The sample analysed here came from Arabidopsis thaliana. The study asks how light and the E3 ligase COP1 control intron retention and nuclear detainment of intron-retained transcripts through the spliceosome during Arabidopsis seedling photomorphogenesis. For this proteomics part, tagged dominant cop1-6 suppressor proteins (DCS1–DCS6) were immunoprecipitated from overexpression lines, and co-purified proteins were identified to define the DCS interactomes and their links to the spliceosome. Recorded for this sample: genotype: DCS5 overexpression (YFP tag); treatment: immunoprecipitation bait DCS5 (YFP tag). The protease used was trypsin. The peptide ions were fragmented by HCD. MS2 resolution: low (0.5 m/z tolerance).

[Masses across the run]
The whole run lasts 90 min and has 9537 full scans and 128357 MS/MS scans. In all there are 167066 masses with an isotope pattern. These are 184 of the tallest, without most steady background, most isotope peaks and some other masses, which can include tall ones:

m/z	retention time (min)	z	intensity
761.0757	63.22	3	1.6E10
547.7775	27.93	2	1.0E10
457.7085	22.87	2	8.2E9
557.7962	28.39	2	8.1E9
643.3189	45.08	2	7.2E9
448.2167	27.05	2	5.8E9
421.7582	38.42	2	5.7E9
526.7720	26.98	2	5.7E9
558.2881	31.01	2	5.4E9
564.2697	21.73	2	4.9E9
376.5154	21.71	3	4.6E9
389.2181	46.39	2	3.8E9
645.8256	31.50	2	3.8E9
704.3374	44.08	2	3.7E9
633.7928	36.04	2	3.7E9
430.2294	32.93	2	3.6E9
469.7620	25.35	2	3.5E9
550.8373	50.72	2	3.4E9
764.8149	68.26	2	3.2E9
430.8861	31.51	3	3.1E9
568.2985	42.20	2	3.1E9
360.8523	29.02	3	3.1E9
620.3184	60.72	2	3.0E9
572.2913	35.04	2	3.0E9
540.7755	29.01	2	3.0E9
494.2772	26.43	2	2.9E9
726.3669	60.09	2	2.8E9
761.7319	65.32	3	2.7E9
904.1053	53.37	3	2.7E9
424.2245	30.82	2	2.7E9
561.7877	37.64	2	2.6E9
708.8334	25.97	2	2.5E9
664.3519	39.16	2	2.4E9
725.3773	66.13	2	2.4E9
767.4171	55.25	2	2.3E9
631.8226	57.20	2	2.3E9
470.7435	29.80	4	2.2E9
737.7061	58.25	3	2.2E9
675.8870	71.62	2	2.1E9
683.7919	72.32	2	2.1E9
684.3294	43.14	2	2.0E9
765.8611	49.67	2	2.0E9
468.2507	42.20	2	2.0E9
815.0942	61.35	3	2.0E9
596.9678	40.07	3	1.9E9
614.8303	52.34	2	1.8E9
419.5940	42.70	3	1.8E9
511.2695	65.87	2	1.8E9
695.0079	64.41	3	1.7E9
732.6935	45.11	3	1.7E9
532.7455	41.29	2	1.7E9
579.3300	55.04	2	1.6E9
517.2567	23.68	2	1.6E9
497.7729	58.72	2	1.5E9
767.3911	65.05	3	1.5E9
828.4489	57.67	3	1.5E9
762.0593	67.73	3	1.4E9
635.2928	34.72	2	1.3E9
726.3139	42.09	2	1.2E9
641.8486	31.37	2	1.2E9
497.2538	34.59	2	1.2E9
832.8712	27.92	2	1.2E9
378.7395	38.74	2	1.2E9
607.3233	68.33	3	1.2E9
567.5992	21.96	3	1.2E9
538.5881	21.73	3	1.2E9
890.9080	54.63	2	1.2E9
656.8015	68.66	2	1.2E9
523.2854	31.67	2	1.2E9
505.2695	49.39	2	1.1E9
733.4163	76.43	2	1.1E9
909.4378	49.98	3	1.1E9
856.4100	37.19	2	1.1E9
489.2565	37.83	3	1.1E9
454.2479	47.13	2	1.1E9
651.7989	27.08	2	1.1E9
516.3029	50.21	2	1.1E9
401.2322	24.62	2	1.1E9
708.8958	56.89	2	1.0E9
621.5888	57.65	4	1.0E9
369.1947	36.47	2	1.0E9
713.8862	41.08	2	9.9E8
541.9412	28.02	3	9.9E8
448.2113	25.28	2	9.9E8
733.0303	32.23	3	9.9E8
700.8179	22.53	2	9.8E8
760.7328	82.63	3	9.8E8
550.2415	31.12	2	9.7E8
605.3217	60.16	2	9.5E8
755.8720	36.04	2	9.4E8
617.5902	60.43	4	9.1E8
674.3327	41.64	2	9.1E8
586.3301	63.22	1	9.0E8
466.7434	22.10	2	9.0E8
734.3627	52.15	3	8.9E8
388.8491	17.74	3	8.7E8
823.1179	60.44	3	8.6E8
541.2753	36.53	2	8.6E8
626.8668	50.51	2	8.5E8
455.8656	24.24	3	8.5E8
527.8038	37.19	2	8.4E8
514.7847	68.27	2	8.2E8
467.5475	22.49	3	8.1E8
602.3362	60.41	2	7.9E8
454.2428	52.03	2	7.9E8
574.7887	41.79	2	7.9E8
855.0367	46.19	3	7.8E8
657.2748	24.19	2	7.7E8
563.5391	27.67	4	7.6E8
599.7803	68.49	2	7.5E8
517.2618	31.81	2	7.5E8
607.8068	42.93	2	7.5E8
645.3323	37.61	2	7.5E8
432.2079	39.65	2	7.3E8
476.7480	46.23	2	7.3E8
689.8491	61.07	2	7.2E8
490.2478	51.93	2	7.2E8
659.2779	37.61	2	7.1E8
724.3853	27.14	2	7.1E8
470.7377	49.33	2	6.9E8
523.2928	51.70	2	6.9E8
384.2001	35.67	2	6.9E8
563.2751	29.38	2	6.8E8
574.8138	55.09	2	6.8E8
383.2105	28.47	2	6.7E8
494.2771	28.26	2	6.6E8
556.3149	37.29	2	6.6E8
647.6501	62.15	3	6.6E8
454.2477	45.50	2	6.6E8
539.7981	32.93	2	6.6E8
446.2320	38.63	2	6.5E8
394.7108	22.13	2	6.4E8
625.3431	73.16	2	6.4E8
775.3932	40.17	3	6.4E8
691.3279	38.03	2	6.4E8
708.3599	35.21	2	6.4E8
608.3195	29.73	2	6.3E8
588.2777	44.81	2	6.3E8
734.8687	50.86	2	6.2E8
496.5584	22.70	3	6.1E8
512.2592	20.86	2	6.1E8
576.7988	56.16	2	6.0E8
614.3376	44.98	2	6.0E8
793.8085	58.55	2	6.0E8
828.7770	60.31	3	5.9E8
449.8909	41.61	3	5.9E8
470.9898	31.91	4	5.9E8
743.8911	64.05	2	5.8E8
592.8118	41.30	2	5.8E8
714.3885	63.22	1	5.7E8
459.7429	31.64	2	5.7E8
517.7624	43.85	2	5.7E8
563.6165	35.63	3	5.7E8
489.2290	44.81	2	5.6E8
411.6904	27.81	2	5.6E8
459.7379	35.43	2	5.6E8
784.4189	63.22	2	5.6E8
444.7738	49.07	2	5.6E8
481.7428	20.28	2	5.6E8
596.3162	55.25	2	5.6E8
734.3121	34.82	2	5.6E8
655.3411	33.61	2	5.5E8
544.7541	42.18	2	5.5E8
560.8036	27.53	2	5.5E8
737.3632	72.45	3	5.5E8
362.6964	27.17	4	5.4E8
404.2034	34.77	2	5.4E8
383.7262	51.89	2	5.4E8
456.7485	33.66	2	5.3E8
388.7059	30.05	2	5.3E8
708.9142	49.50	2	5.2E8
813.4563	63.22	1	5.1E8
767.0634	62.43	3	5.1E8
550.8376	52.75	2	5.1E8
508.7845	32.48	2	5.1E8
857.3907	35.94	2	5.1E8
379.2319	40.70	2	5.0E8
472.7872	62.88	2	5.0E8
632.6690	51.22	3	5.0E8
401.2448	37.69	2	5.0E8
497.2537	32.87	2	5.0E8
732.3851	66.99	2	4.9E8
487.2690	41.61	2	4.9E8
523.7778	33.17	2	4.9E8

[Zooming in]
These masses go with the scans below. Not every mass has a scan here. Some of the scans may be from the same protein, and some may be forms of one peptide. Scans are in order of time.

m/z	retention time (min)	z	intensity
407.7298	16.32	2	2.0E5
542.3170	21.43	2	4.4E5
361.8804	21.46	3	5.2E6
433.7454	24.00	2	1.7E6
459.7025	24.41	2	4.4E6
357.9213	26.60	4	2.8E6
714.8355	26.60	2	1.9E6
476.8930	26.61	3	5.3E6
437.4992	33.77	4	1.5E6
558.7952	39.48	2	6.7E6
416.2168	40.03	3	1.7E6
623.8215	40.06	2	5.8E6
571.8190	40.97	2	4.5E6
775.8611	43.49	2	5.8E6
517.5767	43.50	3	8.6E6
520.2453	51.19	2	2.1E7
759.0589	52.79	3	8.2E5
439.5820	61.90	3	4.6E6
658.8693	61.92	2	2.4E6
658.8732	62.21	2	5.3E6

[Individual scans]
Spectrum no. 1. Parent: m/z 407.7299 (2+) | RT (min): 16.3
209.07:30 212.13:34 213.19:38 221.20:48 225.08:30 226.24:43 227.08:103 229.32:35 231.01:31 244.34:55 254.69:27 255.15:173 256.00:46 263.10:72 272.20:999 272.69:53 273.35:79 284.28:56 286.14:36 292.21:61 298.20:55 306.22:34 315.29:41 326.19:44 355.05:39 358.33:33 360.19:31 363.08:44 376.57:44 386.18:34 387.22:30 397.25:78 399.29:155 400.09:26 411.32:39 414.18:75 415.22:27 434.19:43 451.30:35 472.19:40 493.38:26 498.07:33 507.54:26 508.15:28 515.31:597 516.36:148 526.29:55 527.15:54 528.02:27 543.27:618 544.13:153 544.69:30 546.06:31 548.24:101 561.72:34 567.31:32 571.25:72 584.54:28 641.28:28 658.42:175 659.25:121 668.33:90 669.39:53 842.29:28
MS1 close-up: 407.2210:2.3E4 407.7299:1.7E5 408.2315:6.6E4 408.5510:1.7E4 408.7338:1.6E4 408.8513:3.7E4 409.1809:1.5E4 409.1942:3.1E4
Peptide call: RSVAEPR
Confidence: confident
Ion assignments: 226.24: b2-H2O, 227.08: b2-NH3, 255.15: y2-NH3, 272.20: y2, 315.29: a3, 326.19: b3-NH3, 397.25: b4-NH3, 414.18: b4, 415.22: b4 isotope, 472.19: y4, 515.31: a5, 526.29: b5-NH3, 543.27: b5, 544.13: b5 isotope, 571.25: y5, 641.28: y6-NH3, 658.42: y6

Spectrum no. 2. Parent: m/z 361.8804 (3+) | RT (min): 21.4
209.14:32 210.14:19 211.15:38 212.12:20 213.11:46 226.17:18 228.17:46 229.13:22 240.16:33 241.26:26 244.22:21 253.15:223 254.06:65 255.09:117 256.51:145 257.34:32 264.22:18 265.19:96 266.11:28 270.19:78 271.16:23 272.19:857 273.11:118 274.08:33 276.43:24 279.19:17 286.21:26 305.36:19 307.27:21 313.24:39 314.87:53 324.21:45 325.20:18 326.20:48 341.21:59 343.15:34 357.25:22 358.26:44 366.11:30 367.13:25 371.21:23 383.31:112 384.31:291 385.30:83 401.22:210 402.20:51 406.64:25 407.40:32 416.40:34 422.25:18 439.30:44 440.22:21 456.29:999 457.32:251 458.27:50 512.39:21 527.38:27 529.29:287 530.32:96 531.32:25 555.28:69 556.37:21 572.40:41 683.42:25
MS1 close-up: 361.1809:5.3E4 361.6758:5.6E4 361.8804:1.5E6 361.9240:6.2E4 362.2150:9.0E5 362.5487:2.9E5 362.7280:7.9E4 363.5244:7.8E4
Peptide call: LRADVKEPR
Confidence: confident
Ion assignments: 253.15: b2-NH3, 255.09: y2-NH3, 265.19: y4 2+, 270.19: b2, 272.19: y2, 313.24: a3, 341.21: b3, 401.22: y3, 402.20: y3 isotope, 456.29: b4, 457.32: b4 isotope, 529.29: y4, 530.32: y4 isotope, 555.28: b5, 556.37: b5 isotope, 683.42: b6

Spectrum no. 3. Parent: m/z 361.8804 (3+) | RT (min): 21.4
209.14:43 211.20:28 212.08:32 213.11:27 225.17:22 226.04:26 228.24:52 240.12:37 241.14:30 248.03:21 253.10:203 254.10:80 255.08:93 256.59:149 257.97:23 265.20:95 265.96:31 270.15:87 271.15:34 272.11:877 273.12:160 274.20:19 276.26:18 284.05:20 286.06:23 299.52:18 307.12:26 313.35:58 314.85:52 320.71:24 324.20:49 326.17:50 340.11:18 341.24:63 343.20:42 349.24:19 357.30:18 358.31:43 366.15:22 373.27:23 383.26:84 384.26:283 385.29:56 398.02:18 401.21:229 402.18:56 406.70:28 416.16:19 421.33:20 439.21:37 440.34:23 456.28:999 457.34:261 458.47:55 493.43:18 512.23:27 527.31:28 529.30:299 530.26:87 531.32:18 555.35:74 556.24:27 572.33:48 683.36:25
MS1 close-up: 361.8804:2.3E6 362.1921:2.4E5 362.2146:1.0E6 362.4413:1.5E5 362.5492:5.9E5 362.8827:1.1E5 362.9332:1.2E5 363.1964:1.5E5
Same precursor as scan 2 and at about the same time. Shared peaks include that scan's b3, b4, b5, b6, y2, y3, y4 and y4 2+.
Peptide call: LRADVKEPR
Confidence: confident
Ion assignments: 253.10: b2-NH3, 255.08: y2-NH3, 265.20: y4 2+, 270.15: b2, 272.11: y2, 341.24: b3, 383.26: y3-H2O, 384.26: y3-NH3, 385.29: y3-NH3 isotope, 401.21: y3, 402.18: y3 isotope, 406.70: b7 2+, 456.28: b4, 457.34: b4 isotope, 529.30: y4, 530.26: y4 isotope, 555.35: b5, 556.24: b5 isotope, 683.36: b6

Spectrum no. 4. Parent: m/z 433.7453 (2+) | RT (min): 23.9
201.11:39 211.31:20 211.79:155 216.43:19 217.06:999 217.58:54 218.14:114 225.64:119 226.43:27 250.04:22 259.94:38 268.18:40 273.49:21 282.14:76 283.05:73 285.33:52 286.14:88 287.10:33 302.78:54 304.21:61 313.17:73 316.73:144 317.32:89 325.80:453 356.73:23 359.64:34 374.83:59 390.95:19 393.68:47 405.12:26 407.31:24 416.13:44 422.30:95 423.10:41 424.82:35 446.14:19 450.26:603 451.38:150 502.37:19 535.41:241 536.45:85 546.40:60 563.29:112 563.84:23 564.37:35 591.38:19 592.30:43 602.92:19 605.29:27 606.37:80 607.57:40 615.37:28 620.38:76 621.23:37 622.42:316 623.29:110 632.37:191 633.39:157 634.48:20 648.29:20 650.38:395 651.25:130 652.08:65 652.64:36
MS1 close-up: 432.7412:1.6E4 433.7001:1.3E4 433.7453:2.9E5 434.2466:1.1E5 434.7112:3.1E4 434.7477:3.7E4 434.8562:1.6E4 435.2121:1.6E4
Peptide call: RGVHLSPT
Confidence: fairly confident
Ion assignments: 217.06: y2, 225.64: b4 2+, 286.14: y3-H2O, 304.21: y3, 313.17: b3, 325.80: b6 2+, 450.26: b4, 451.38: b4 isotope, 563.29: b5, 632.37: b6-H2O, 650.38: b6, 651.25: b6 isotope

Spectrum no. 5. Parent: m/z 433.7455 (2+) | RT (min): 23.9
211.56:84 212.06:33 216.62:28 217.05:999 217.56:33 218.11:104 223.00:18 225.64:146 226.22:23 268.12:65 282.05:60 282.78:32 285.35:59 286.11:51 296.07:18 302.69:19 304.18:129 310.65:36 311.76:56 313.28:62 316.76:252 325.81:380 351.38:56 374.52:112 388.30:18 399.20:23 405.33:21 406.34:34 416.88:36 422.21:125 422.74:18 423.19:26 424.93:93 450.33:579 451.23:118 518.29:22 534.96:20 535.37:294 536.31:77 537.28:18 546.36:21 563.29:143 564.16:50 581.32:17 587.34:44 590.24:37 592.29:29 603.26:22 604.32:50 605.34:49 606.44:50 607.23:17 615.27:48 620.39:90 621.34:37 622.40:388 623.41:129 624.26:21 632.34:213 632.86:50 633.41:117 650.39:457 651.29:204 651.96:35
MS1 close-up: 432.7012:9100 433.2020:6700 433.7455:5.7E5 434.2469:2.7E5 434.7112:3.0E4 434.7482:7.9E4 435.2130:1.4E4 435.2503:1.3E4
Same precursor as scan 4 and at about the same time. Recurring here: that scan's b3, b4, b5, b6, b6 2+, y2 and y3.
Peptide call: RGVHLSPT
Confidence: confident
Ion assignments: 217.05: y2, 304.18: y3, 313.28: b3, 325.81: b6 2+, 399.20: y4-H2O, 424.93: prec-H2O 2+, 450.33: b4, 451.23: b4 isotope, 535.37: a5, 546.36: b5-NH3, 563.29: b5, 564.16: b5 isotope, 632.34: b6-H2O, 650.39: b6, 651.29: b6 isotope

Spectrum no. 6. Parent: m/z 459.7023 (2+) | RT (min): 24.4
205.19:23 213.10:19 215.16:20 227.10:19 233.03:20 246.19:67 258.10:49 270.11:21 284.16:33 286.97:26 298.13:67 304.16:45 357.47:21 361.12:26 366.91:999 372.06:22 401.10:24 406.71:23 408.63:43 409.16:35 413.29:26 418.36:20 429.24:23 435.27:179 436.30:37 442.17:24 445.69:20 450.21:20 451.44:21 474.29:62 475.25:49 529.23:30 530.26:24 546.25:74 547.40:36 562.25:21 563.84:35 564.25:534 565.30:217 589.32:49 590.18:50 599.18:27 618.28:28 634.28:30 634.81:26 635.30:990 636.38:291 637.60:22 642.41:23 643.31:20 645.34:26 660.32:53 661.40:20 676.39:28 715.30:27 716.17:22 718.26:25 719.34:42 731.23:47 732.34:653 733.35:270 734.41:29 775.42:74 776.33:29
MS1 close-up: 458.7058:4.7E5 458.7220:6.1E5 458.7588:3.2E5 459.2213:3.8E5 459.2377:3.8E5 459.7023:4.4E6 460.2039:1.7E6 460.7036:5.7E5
Peptide call: ADPAEMER
Confidence: fairly confident
Ion assignments: 284.16: b3, 304.16: y2, 366.91: y6 2+, 435.27: y3, 436.30: y3 isotope, 546.25: y4-H2O, 564.25: y4, 565.30: y4 isotope, 618.28: y5-NH3, 635.30: y5, 636.38: y5 isotope, 715.30: y6-NH3, 732.34: y6, 733.35: y6 isotope

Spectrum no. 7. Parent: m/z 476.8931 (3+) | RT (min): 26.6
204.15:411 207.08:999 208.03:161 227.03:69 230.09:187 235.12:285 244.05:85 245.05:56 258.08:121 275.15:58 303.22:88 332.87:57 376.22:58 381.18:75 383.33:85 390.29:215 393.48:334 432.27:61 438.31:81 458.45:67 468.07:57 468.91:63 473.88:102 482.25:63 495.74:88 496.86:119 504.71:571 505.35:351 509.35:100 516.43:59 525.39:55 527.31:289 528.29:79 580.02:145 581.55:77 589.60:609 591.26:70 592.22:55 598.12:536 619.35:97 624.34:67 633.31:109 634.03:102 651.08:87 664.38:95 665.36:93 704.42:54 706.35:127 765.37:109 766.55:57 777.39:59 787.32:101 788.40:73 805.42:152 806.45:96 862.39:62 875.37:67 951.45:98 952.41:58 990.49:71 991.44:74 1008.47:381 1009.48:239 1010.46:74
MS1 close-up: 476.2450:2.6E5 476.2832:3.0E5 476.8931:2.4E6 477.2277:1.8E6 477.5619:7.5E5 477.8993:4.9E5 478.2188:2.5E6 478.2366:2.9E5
Peptide call: YAWGGETHHSVGK
Confidence: confident
Ion assignments: 204.15: y2, 207.08: a2, 235.12: b2, 303.22: y3, 383.33: y7 2+ or b7 2+, 390.29: y4, 495.74: y10-H2O 2+, 504.71: y10 2+, 509.35: y5-H2O, 527.31: y5, 528.29: y5 isotope, 598.12: y11 2+, 624.34: y12-H2O 2+, 664.38: y6 or b6, 765.37: b7 or y7, 951.45: y9, 952.41: y9 isotope, 990.49: y10-H2O, 991.44: y10-NH3, 1008.47: y10, 1009.48: y10 isotope

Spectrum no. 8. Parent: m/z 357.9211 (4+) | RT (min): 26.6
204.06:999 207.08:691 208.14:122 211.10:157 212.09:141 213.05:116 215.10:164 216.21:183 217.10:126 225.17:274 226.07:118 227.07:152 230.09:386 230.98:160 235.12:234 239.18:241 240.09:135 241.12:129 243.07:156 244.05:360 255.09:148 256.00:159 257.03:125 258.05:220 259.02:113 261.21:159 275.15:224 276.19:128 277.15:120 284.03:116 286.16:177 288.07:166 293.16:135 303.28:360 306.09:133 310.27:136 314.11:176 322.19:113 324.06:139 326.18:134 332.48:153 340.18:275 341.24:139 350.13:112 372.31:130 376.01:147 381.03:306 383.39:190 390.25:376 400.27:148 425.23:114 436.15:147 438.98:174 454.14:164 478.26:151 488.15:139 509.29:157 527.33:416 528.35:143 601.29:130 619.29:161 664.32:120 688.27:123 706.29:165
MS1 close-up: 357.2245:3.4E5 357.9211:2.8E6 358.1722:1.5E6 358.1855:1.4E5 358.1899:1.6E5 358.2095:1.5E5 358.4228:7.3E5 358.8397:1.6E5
Same neutral mass as scan 7, at another charge and at about the same time. Recurring here: that scan's b2, y2, y3, y4 and y5.
Peptide call: YAWGGETHHSVGK
Confidence: confident
Ion assignments: 204.06: y2, 207.08: a2, 235.12: b2, 286.16: y3-NH3, 303.28: y3, 383.39: y7 2+ or b7 2+, 390.25: y4, 478.26: b4, 509.29: y5-H2O, 527.33: y5, 528.35: y5 isotope, 664.32: y6 or b6

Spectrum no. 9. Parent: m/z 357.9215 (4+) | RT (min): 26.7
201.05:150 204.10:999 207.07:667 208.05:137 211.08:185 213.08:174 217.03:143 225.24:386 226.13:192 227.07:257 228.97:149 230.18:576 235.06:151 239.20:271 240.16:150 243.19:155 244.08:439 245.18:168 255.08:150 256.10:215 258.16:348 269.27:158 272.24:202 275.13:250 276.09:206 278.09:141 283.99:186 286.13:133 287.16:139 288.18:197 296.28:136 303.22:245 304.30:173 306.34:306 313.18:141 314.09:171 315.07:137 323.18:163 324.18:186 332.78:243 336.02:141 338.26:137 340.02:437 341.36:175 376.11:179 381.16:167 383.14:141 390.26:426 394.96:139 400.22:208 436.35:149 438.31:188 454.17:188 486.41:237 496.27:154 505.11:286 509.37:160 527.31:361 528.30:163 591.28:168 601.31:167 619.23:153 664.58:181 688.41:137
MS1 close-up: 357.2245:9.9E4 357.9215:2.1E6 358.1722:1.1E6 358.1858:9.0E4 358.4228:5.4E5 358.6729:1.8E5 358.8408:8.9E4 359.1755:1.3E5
Same neutral mass as scan 7, in a different charge state and at about the same time. The peaks in common include scan 7's b2, y2, y3, y4 and y5.
Peptide call: YAWGGETHHSVGK
Confidence: confident
Ion assignments: 204.10: y2, 207.07: a2, 235.06: b2, 303.22: y3, 332.78: y6 2+ or b6 2+, 383.14: b7 2+ or y7 2+, 390.26: y4, 527.31: y5, 528.30: y5 isotope

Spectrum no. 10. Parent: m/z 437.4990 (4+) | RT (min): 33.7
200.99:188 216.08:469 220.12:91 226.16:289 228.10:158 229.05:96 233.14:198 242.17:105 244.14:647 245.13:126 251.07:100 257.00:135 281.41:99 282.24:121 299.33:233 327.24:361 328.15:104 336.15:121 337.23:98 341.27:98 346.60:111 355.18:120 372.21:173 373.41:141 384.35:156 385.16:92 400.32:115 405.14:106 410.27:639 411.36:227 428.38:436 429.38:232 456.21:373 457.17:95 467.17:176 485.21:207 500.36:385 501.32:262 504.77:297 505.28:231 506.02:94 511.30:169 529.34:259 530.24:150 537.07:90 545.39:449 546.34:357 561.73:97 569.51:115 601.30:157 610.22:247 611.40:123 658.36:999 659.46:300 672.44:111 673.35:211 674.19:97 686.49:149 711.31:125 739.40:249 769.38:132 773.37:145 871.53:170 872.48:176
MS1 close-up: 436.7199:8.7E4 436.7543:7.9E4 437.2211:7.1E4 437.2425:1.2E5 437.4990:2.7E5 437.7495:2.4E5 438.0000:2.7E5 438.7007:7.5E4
Peptide call: RGITTPLHGWQGAKPK
Confidence: confident
Ion assignments: 226.16: y2-H2O, 244.14: y2, 327.24: b3, 372.21: y3, 400.32: a4, 410.27: b4-H2O, 411.36: b4-H2O isotope, 428.38: b4, 500.36: y5, 504.77: y9 2+, 511.30: b5-H2O, 529.34: b5, 739.40: b7, 871.53: y8

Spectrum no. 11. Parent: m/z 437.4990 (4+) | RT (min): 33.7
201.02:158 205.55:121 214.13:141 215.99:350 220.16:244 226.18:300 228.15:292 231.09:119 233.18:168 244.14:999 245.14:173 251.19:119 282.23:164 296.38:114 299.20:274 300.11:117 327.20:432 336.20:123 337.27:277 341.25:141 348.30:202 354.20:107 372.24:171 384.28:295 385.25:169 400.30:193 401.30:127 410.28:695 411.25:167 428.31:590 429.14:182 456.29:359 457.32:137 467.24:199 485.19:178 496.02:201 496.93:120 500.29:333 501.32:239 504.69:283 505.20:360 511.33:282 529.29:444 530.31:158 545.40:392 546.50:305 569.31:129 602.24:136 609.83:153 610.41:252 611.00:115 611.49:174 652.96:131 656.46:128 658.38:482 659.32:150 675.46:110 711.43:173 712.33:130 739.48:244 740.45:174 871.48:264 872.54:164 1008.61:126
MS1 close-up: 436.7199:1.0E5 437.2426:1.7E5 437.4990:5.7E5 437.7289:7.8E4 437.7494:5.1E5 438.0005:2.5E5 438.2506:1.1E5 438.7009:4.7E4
The same precursor as scan 10 and at about the same time. The peaks in common include that scan's b4, b5, b7, y2, y3, y5, y8 and y9 2+.
Peptide call: RGITTPLHGWQGAKPK
Confidence: confident
Ion assignments: 214.13: b2, 226.18: y2-H2O, 244.14: y2, 299.20: a3, 327.20: b3, 354.20: y3-H2O, 372.24: y3, 400.30: a4, 410.28: b4-H2O, 428.31: b4, 429.14: b4 isotope, 467.24: b9 2+, 500.29: y5, 505.20: y9 2+, 529.29: b5, 530.31: b5 isotope, 609.83: y11 2+, 652.96: b12 2+, 739.48: b7, 871.48: y8, 872.54: y8 isotope, 1008.61: y9

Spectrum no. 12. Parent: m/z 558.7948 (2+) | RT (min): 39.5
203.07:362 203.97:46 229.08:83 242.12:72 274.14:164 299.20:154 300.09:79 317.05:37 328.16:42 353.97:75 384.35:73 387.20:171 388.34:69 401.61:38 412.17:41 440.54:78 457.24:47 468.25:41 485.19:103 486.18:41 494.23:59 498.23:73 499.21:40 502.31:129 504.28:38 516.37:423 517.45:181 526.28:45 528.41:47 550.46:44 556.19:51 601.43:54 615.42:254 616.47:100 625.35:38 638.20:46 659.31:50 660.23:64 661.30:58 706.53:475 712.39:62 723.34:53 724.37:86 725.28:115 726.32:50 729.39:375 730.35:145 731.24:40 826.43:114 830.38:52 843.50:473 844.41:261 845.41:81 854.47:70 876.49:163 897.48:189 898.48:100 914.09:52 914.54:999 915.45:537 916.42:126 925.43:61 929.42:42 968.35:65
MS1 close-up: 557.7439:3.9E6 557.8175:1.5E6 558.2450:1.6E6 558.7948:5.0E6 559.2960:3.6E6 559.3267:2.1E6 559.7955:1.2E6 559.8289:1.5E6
Peptide call: AMANNVELVR
Confidence: confident
Ion assignments: 203.07: b2, 274.14: b3 or y2, 299.20: y5-H2O 2+, 387.20: y3, 485.19: b5-NH3, 486.18: b5-NH3 isotope, 498.23: y4-H2O, 502.31: b5, 516.37: y4, 517.45: y4 isotope, 601.43: b6, 615.42: y5, 616.47: y5 isotope, 729.39: y6, 730.35: b7, 731.24: b7 isotope, 826.43: b8-NH3 or y7-NH3, 843.50: y7, 844.41: y7 isotope, 897.48: y8-NH3, 898.48: y8-NH3 isotope, 914.54: y8, 915.45: y8 isotope, 925.43: b9-NH3

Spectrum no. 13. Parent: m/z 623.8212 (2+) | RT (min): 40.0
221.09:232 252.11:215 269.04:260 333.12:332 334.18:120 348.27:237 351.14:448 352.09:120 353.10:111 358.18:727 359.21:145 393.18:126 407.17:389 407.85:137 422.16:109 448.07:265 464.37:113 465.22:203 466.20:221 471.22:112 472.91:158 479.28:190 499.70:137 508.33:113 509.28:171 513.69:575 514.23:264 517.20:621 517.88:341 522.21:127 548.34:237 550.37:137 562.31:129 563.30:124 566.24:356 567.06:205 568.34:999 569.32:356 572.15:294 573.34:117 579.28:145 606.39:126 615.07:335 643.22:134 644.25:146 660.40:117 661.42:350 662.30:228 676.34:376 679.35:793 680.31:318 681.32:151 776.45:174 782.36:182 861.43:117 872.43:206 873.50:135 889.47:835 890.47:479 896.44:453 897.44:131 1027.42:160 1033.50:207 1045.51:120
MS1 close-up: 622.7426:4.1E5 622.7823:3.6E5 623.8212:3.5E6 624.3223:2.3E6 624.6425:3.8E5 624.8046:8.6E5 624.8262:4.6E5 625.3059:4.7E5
Peptide call: NVHNTIPLHMA
Confidence: confident
Ion assignments: 221.09: y2, 333.12: b3-H2O, 351.14: b3, 352.09: b3 isotope, 358.18: y3, 359.21: y3 isotope, 465.22: b4, 471.22: y4, 517.20: y9 2+, 548.34: b5-H2O, 566.24: b5, 568.34: y5, 569.32: y5 isotope, 615.07: prec-H2O 2+, 679.35: b6, 680.31: b6 isotope, 681.32: y6, 776.45: b7, 782.36: y7, 861.43: a8, 872.43: b8-NH3, 873.50: b8-NH3 isotope, 889.47: b8, 890.47: b8 isotope, 896.44: y8, 897.44: y8 isotope, 1033.50: y9

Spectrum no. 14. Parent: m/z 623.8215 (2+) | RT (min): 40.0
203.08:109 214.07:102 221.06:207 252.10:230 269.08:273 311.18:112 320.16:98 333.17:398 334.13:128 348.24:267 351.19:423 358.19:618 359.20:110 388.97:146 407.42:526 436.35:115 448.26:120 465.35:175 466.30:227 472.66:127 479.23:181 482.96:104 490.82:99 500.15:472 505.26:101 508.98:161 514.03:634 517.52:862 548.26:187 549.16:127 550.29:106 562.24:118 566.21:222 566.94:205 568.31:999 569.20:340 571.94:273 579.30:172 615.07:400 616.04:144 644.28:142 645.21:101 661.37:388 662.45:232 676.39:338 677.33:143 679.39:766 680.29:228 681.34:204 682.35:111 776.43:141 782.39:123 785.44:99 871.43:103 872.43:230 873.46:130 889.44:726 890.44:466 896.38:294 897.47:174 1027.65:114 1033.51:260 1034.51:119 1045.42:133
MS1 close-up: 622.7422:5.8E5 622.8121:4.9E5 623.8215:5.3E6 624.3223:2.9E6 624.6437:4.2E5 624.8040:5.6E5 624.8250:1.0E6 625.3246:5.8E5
Same precursor as scan 13 and at about the same time. Recurring here: that scan's y2, y3, y5, y6, y7, y8, y9 and y9 2+.
Peptide call: NVHNTIPLHMA
Confidence: confident
Ion assignments: 203.08: y2-H2O, 214.07: b2, 221.06: y2, 333.17: b3-H2O, 351.19: b3, 358.19: y3, 359.20: y3 isotope, 448.26: b4-NH3, 465.35: b4, 514.03: b9 2+, 517.52: y9 2+, 548.26: b5-H2O, 566.21: b5, 566.94: y10 2+, 568.31: y5, 569.20: y5 isotope, 615.07: prec-H2O 2+, 661.37: b6-H2O, 679.39: b6, 680.29: b6 isotope, 681.34: y6, 682.35: y6 isotope, 776.43: b7, 782.39: y7, 871.43: b8-H2O, 872.43: b8-NH3, 873.46: b8-NH3 isotope, 889.44: b8, 890.44: b8 isotope, 896.38: y8, 897.47: y8 isotope, 1033.51: y9, 1034.51: y9 isotope

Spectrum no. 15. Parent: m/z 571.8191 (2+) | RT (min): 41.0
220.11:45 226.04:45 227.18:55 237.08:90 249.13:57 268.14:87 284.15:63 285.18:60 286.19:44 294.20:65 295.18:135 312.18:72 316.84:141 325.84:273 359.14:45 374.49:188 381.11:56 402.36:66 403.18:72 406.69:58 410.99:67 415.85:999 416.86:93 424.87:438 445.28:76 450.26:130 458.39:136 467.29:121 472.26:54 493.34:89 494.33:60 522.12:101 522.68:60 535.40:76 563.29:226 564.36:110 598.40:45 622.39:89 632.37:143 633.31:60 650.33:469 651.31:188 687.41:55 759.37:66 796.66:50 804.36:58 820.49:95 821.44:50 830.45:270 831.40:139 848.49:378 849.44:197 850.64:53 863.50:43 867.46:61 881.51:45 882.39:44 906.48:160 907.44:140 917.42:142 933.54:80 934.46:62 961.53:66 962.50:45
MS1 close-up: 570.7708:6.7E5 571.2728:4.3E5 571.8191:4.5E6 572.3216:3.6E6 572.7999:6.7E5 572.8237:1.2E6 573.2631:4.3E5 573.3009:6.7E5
Relative to scan 5, the neutral mass is about 276.15 Da heavier. The peaks in common include that scan's b4, b6 and b6 2+. Shifted by that mass: that scan's y2 to 493.34 (y4 here).
Peptide call: RGVHLSPTIY
Confidence: confident
Ion assignments: 295.18: y2 or b3-H2O, 325.84: b6 2+, 415.85: y7 2+, 424.87: b8 2+, 450.26: b4, 493.34: y4, 535.40: a5, 622.39: a6, 632.37: b6-H2O, 650.33: b6, 651.31: b6 isotope, 820.49: a8, 830.45: y7, 831.40: y7 isotope, 848.49: b8, 849.44: b8 isotope, 933.54: a9, 961.53: b9, 962.50: b9 isotope

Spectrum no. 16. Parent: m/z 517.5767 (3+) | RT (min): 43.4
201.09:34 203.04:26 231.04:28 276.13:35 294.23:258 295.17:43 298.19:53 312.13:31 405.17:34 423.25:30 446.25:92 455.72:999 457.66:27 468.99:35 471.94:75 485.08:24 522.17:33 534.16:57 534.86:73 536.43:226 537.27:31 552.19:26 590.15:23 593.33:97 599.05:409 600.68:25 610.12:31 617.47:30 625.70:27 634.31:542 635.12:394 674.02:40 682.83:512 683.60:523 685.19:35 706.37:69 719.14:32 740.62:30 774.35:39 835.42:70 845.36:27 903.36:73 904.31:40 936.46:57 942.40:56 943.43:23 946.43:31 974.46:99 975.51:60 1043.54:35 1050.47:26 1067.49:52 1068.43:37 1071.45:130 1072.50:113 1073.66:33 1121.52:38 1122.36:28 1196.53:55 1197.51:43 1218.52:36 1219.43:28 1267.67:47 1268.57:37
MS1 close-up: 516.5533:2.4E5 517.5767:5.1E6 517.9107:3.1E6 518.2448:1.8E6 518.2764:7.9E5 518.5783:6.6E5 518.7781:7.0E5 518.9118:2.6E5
Relative to scan 6, this peptide measures about 632.32 Da heavier. Moved by the same mass, divided by the ion's charge: that scan's y2 to 936.46 (y7 here), y3 to 1067.49 (y8 here), y4 to 1196.53 (y9 here), y5 to 1267.67 (y10 here), y6 2+ to 682.83 (y11 2+ here).
Peptide call: ADPAEMERVEEFK
Confidence: confident
Ion assignments: 276.13: y2-H2O, 294.23: y2, 405.17: y3-H2O, 423.25: y3, 455.72: y11 3+, 552.19: y4, 599.05: y9 2+, 634.31: y10 2+, 682.83: y11 2+, 740.62: y12 2+, 936.46: y7, 1067.49: y8, 1068.43: y8 isotope, 1196.53: y9, 1197.51: y9 isotope, 1267.67: y10, 1268.57: y10 isotope

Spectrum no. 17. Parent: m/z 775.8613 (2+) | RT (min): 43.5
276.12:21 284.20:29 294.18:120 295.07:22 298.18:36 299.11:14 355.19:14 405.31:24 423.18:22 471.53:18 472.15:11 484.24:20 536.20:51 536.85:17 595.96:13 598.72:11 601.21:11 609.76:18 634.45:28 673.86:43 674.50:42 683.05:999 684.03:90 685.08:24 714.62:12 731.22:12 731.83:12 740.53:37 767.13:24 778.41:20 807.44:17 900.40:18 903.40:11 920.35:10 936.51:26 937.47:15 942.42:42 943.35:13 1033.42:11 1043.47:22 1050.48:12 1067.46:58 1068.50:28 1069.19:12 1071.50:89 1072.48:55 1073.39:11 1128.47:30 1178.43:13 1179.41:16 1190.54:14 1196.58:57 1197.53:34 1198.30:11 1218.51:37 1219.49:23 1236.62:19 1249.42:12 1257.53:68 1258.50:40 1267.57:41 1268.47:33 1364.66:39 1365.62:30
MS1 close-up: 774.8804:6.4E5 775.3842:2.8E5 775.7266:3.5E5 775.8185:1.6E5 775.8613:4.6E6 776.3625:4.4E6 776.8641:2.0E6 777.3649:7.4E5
Same neutral mass as scan 16, at another charge and at about the same time. Shared peaks include that scan's y2, y3, y7, y8, y9, y10, y11 2+ and y12 2+.
Peptide call: ADPAEMERVEEFK
Confidence: confident
Ion assignments: 276.12: y2-H2O, 284.20: b3, 294.18: y2, 405.31: y3-H2O, 423.18: y3, 484.24: b5, 673.86: y11-H2O 2+, 683.05: y11 2+, 740.53: y12 2+, 900.40: b8, 936.51: y7, 937.47: y7 isotope, 1067.46: y8, 1068.50: y8 isotope, 1128.47: b10, 1196.58: y9, 1197.53: y9 isotope, 1257.53: b11, 1258.50: b11 isotope, 1267.57: y10, 1268.47: y10 isotope, 1364.66: y11, 1365.62: y11 isotope

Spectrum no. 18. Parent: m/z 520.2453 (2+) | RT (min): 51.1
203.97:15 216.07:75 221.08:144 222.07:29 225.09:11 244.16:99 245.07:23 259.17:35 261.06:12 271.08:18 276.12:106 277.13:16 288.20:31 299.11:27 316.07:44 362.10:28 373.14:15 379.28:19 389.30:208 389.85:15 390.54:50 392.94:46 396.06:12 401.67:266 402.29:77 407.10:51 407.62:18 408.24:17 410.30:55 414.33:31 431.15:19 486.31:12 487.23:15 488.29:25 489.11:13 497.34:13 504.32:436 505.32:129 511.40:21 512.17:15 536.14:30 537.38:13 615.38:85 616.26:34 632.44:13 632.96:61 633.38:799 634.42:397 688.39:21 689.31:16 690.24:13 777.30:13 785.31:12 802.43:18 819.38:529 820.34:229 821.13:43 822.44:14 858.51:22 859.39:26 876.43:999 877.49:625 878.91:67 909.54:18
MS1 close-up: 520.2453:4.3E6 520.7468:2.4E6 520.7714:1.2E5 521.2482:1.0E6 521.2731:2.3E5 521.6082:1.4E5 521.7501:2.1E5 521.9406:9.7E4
Peptide call: YGWEDITR
Confidence: confident
Ion assignments: 221.08: b2, 259.17: y2-NH3, 276.12: y2, 389.30: y3, 401.67: y6-H2O 2+ or y6-NH3 2+, 407.10: b3, 410.30: y6 2+, 504.32: y4, 505.32: y4 isotope, 511.40: prec-H2O 2+, 536.14: b4, 615.38: y5-H2O, 633.38: y5, 634.42: y5 isotope, 819.38: y6, 820.34: y6 isotope, 858.51: y7-H2O, 859.39: y7-NH3, 876.43: y7, 877.49: y7 isotope

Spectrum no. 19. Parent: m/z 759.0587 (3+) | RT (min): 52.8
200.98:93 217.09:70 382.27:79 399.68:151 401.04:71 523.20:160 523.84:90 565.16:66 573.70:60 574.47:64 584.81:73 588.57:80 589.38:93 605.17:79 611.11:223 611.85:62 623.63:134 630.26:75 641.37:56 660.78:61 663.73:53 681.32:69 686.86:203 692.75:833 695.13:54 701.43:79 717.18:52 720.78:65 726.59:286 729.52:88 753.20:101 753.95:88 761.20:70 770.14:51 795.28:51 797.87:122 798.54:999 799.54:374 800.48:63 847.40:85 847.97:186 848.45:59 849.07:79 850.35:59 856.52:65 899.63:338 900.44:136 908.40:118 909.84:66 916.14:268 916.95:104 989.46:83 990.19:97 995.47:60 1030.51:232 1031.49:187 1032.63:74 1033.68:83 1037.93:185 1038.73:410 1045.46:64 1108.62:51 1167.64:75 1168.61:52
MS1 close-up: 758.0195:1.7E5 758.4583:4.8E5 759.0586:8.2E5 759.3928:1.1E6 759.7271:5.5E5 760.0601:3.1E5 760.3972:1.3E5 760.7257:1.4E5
Peptide call: VTPFHVGQEIHMTPSITQPR
Confidence: confident
Ion assignments: 200.98: b2 or y3 2+, 382.27: y3-H2O, 399.68: y7 2+, 611.11: y16 3+, 623.63: b11 2+, 681.32: b6, 692.75: y18 3+, 701.43: y6, 753.20: prec-H2O 3+, 797.87: y14 2+, 798.54: y7, 799.54: y7 isotope, 847.40: y15 2+, 899.63: y8, 900.44: y8 isotope, 916.14: y16 2+, 989.46: y17 2+, 995.47: b9, 1030.51: y9, 1031.49: y9 isotope, 1037.93: y18 2+, 1108.62: b10, 1167.64: y10, 1168.61: y10 isotope

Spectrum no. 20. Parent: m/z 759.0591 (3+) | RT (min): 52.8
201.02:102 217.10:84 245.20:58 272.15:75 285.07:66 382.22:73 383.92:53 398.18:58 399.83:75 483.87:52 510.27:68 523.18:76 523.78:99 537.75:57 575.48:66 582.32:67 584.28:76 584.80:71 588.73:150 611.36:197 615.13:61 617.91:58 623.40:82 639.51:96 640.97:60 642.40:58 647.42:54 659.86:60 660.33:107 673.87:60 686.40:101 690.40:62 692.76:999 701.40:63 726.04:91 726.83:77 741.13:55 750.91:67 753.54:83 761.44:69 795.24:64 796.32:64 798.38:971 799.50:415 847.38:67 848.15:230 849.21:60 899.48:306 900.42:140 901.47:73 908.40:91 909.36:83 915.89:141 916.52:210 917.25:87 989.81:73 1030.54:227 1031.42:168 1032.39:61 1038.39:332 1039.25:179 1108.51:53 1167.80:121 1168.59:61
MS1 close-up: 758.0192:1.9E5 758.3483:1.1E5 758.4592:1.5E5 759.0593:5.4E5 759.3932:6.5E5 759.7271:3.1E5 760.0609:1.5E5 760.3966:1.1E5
The same precursor as scan 19 and at about the same time. Shared peaks include scan 19's y8, y9, y10, y15 2+, y16 2+, y16 3+, y18 2+ and y18 3+.
Peptide call: VTPFHVGQEIHMTPSITQPR
Confidence: confident
Ion assignments: 201.02: b2, 272.15: y2, 382.22: y3-H2O, 399.83: y7 2+, 582.32: b5, 584.28: y10 2+, 611.36: y16 3+, 623.40: b11 2+, 640.97: y11 2+, 660.33: y17 3+, 692.76: y18 3+, 701.40: y6, 726.04: y19 3+, 798.38: y7, 799.50: y7 isotope, 847.38: y15 2+, 899.48: y8, 900.42: y8 isotope, 915.89: y16 2+, 1030.54: y9, 1031.42: y9 isotope, 1038.39: y18 2+, 1108.51: b10, 1167.80: y10

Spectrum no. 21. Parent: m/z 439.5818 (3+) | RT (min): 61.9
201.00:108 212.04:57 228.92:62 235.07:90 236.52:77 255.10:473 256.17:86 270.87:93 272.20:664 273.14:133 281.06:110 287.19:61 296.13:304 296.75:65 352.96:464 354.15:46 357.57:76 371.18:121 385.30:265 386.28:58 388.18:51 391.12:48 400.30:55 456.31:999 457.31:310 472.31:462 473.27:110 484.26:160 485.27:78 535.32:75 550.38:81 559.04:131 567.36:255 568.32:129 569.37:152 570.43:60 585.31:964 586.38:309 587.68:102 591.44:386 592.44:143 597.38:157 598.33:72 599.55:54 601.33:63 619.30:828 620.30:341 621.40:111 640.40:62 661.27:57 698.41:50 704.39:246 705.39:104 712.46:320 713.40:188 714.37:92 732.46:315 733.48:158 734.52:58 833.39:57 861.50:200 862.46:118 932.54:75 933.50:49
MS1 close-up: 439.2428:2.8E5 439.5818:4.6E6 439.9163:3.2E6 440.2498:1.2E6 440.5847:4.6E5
Peptide call: TVRDFLEALPR
Confidence: confident
Ion assignments: 272.20: y2, 385.30: y3, 386.28: y3 isotope, 456.31: y4, 457.31: y4 isotope, 472.31: b4, 473.27: b4 isotope, 559.04: y9 2+, 567.36: y5-H2O, 585.31: y5, 586.38: y5 isotope, 601.33: b5-H2O, 619.30: b5, 620.30: b5 isotope, 698.41: y6, 732.46: b6, 733.48: b6 isotope, 861.50: b7, 862.46: b7 isotope, 932.54: b8, 933.50: b8 isotope

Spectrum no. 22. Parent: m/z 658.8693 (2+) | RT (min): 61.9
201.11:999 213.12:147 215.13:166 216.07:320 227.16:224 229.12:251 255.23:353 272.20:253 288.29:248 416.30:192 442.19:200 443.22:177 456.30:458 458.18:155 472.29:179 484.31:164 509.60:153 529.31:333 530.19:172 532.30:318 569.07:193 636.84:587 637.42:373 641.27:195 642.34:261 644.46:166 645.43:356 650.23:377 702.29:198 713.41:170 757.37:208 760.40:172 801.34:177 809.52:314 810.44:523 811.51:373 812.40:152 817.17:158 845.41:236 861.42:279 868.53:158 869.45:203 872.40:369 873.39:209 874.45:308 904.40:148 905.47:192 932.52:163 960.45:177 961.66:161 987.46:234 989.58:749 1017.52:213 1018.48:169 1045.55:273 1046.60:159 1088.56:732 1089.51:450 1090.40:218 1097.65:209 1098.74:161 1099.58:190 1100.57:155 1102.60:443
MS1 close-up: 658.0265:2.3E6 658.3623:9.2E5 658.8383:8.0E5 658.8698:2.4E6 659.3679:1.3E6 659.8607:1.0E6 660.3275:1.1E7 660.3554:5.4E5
Same neutral mass as scan 21, in a different charge state and at about the same time. The peaks in common include scan 21's b4, b7, b8, y2 and y4.
Peptide call: TVRDFLEALPR
Confidence: confident
Ion assignments: 201.11: b2, 272.20: y2, 456.30: y4, 472.29: b4, 650.23: prec-H2O 2+, 845.41: y7, 861.42: b7, 932.52: b8, 960.45: y8, 1017.52: a9, 1045.55: b9, 1046.60: b9 isotope, 1099.58: y9-NH3, 1100.57: y9-NH3 isotope

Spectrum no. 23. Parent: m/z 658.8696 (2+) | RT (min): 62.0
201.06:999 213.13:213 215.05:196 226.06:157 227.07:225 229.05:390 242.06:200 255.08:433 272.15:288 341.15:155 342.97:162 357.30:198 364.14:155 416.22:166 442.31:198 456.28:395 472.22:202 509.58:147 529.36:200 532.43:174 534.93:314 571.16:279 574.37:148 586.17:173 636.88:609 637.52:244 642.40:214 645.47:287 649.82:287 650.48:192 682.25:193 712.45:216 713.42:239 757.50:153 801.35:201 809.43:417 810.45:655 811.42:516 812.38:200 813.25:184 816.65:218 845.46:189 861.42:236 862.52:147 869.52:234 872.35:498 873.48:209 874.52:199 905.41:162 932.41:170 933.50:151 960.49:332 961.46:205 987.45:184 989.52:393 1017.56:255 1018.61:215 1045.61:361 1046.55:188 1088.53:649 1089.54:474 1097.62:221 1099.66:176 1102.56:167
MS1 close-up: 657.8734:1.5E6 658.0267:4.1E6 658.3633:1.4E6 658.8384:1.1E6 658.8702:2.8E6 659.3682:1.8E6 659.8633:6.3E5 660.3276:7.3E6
The same precursor as scan 22 and at about the same time. Shared peaks include that scan's b4, b7, b8, b9, y2, y4, y7 and y8.
Peptide call: TVRDFLEALPR
Confidence: fairly confident
Ion assignments: 201.06: b2, 255.08: y2-NH3, 272.15: y2, 357.30: b3, 456.28: y4, 472.22: b4, 649.82: prec-H2O 2+, 845.46: y7, 861.42: b7, 862.52: b7 isotope, 932.41: b8, 960.49: y8, 961.46: y8 isotope, 1017.56: a9, 1045.61: b9, 1046.55: b9 isotope

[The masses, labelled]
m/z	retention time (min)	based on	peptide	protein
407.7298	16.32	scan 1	RSVAEPR	KEG
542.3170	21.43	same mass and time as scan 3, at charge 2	LRADVKEPR	KEG
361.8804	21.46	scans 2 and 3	LRADVKEPR	KEG
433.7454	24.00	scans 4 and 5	RGVHLSPT	KEG
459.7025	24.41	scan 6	ADPAEMER	KEG
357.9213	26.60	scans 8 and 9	YAWGGETHHSVGK	KEG
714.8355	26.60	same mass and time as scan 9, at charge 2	YAWGGETHHSVGK	KEG
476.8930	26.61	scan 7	YAWGGETHHSVGK	KEG
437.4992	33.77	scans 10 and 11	RGITTPLHGWQGAKPK	KEG
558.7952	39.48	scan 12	AMANNVELVR	KEG
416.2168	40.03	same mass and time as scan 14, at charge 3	NVHNTIPLHMA	KEG
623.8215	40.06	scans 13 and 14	NVHNTIPLHMA	KEG
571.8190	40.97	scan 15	RGVHLSPTIY	KEG
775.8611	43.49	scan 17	ADPAEMERVEEFK	KEG
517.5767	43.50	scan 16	ADPAEMERVEEFK	KEG
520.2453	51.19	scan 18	YGWEDITR	KEG
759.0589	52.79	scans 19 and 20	VTPFHVGQEIHMTPSITQPR	KEG
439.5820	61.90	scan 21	TVRDFLEALPR	KEG
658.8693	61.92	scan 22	TVRDFLEALPR	KEG
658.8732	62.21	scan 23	TVRDFLEALPR	KEG

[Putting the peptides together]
- Scans 1, 2, 3, 4, 5, 6, 7, 8, 9, 10, 11, 12, 13, 14, 15, 16, 17, 18, 19, 20, 21, 22 and 23: 13 peptides of E3 ubiquitin-protein ligase KEG (KEG, Q9FY48). These scans cover residues 734-743, 756-766, 833-843, 857-866, 876-891, 935-943, 979-991, 1063-1082, 1133-1140 and 1176-1195 of its 1625 residues.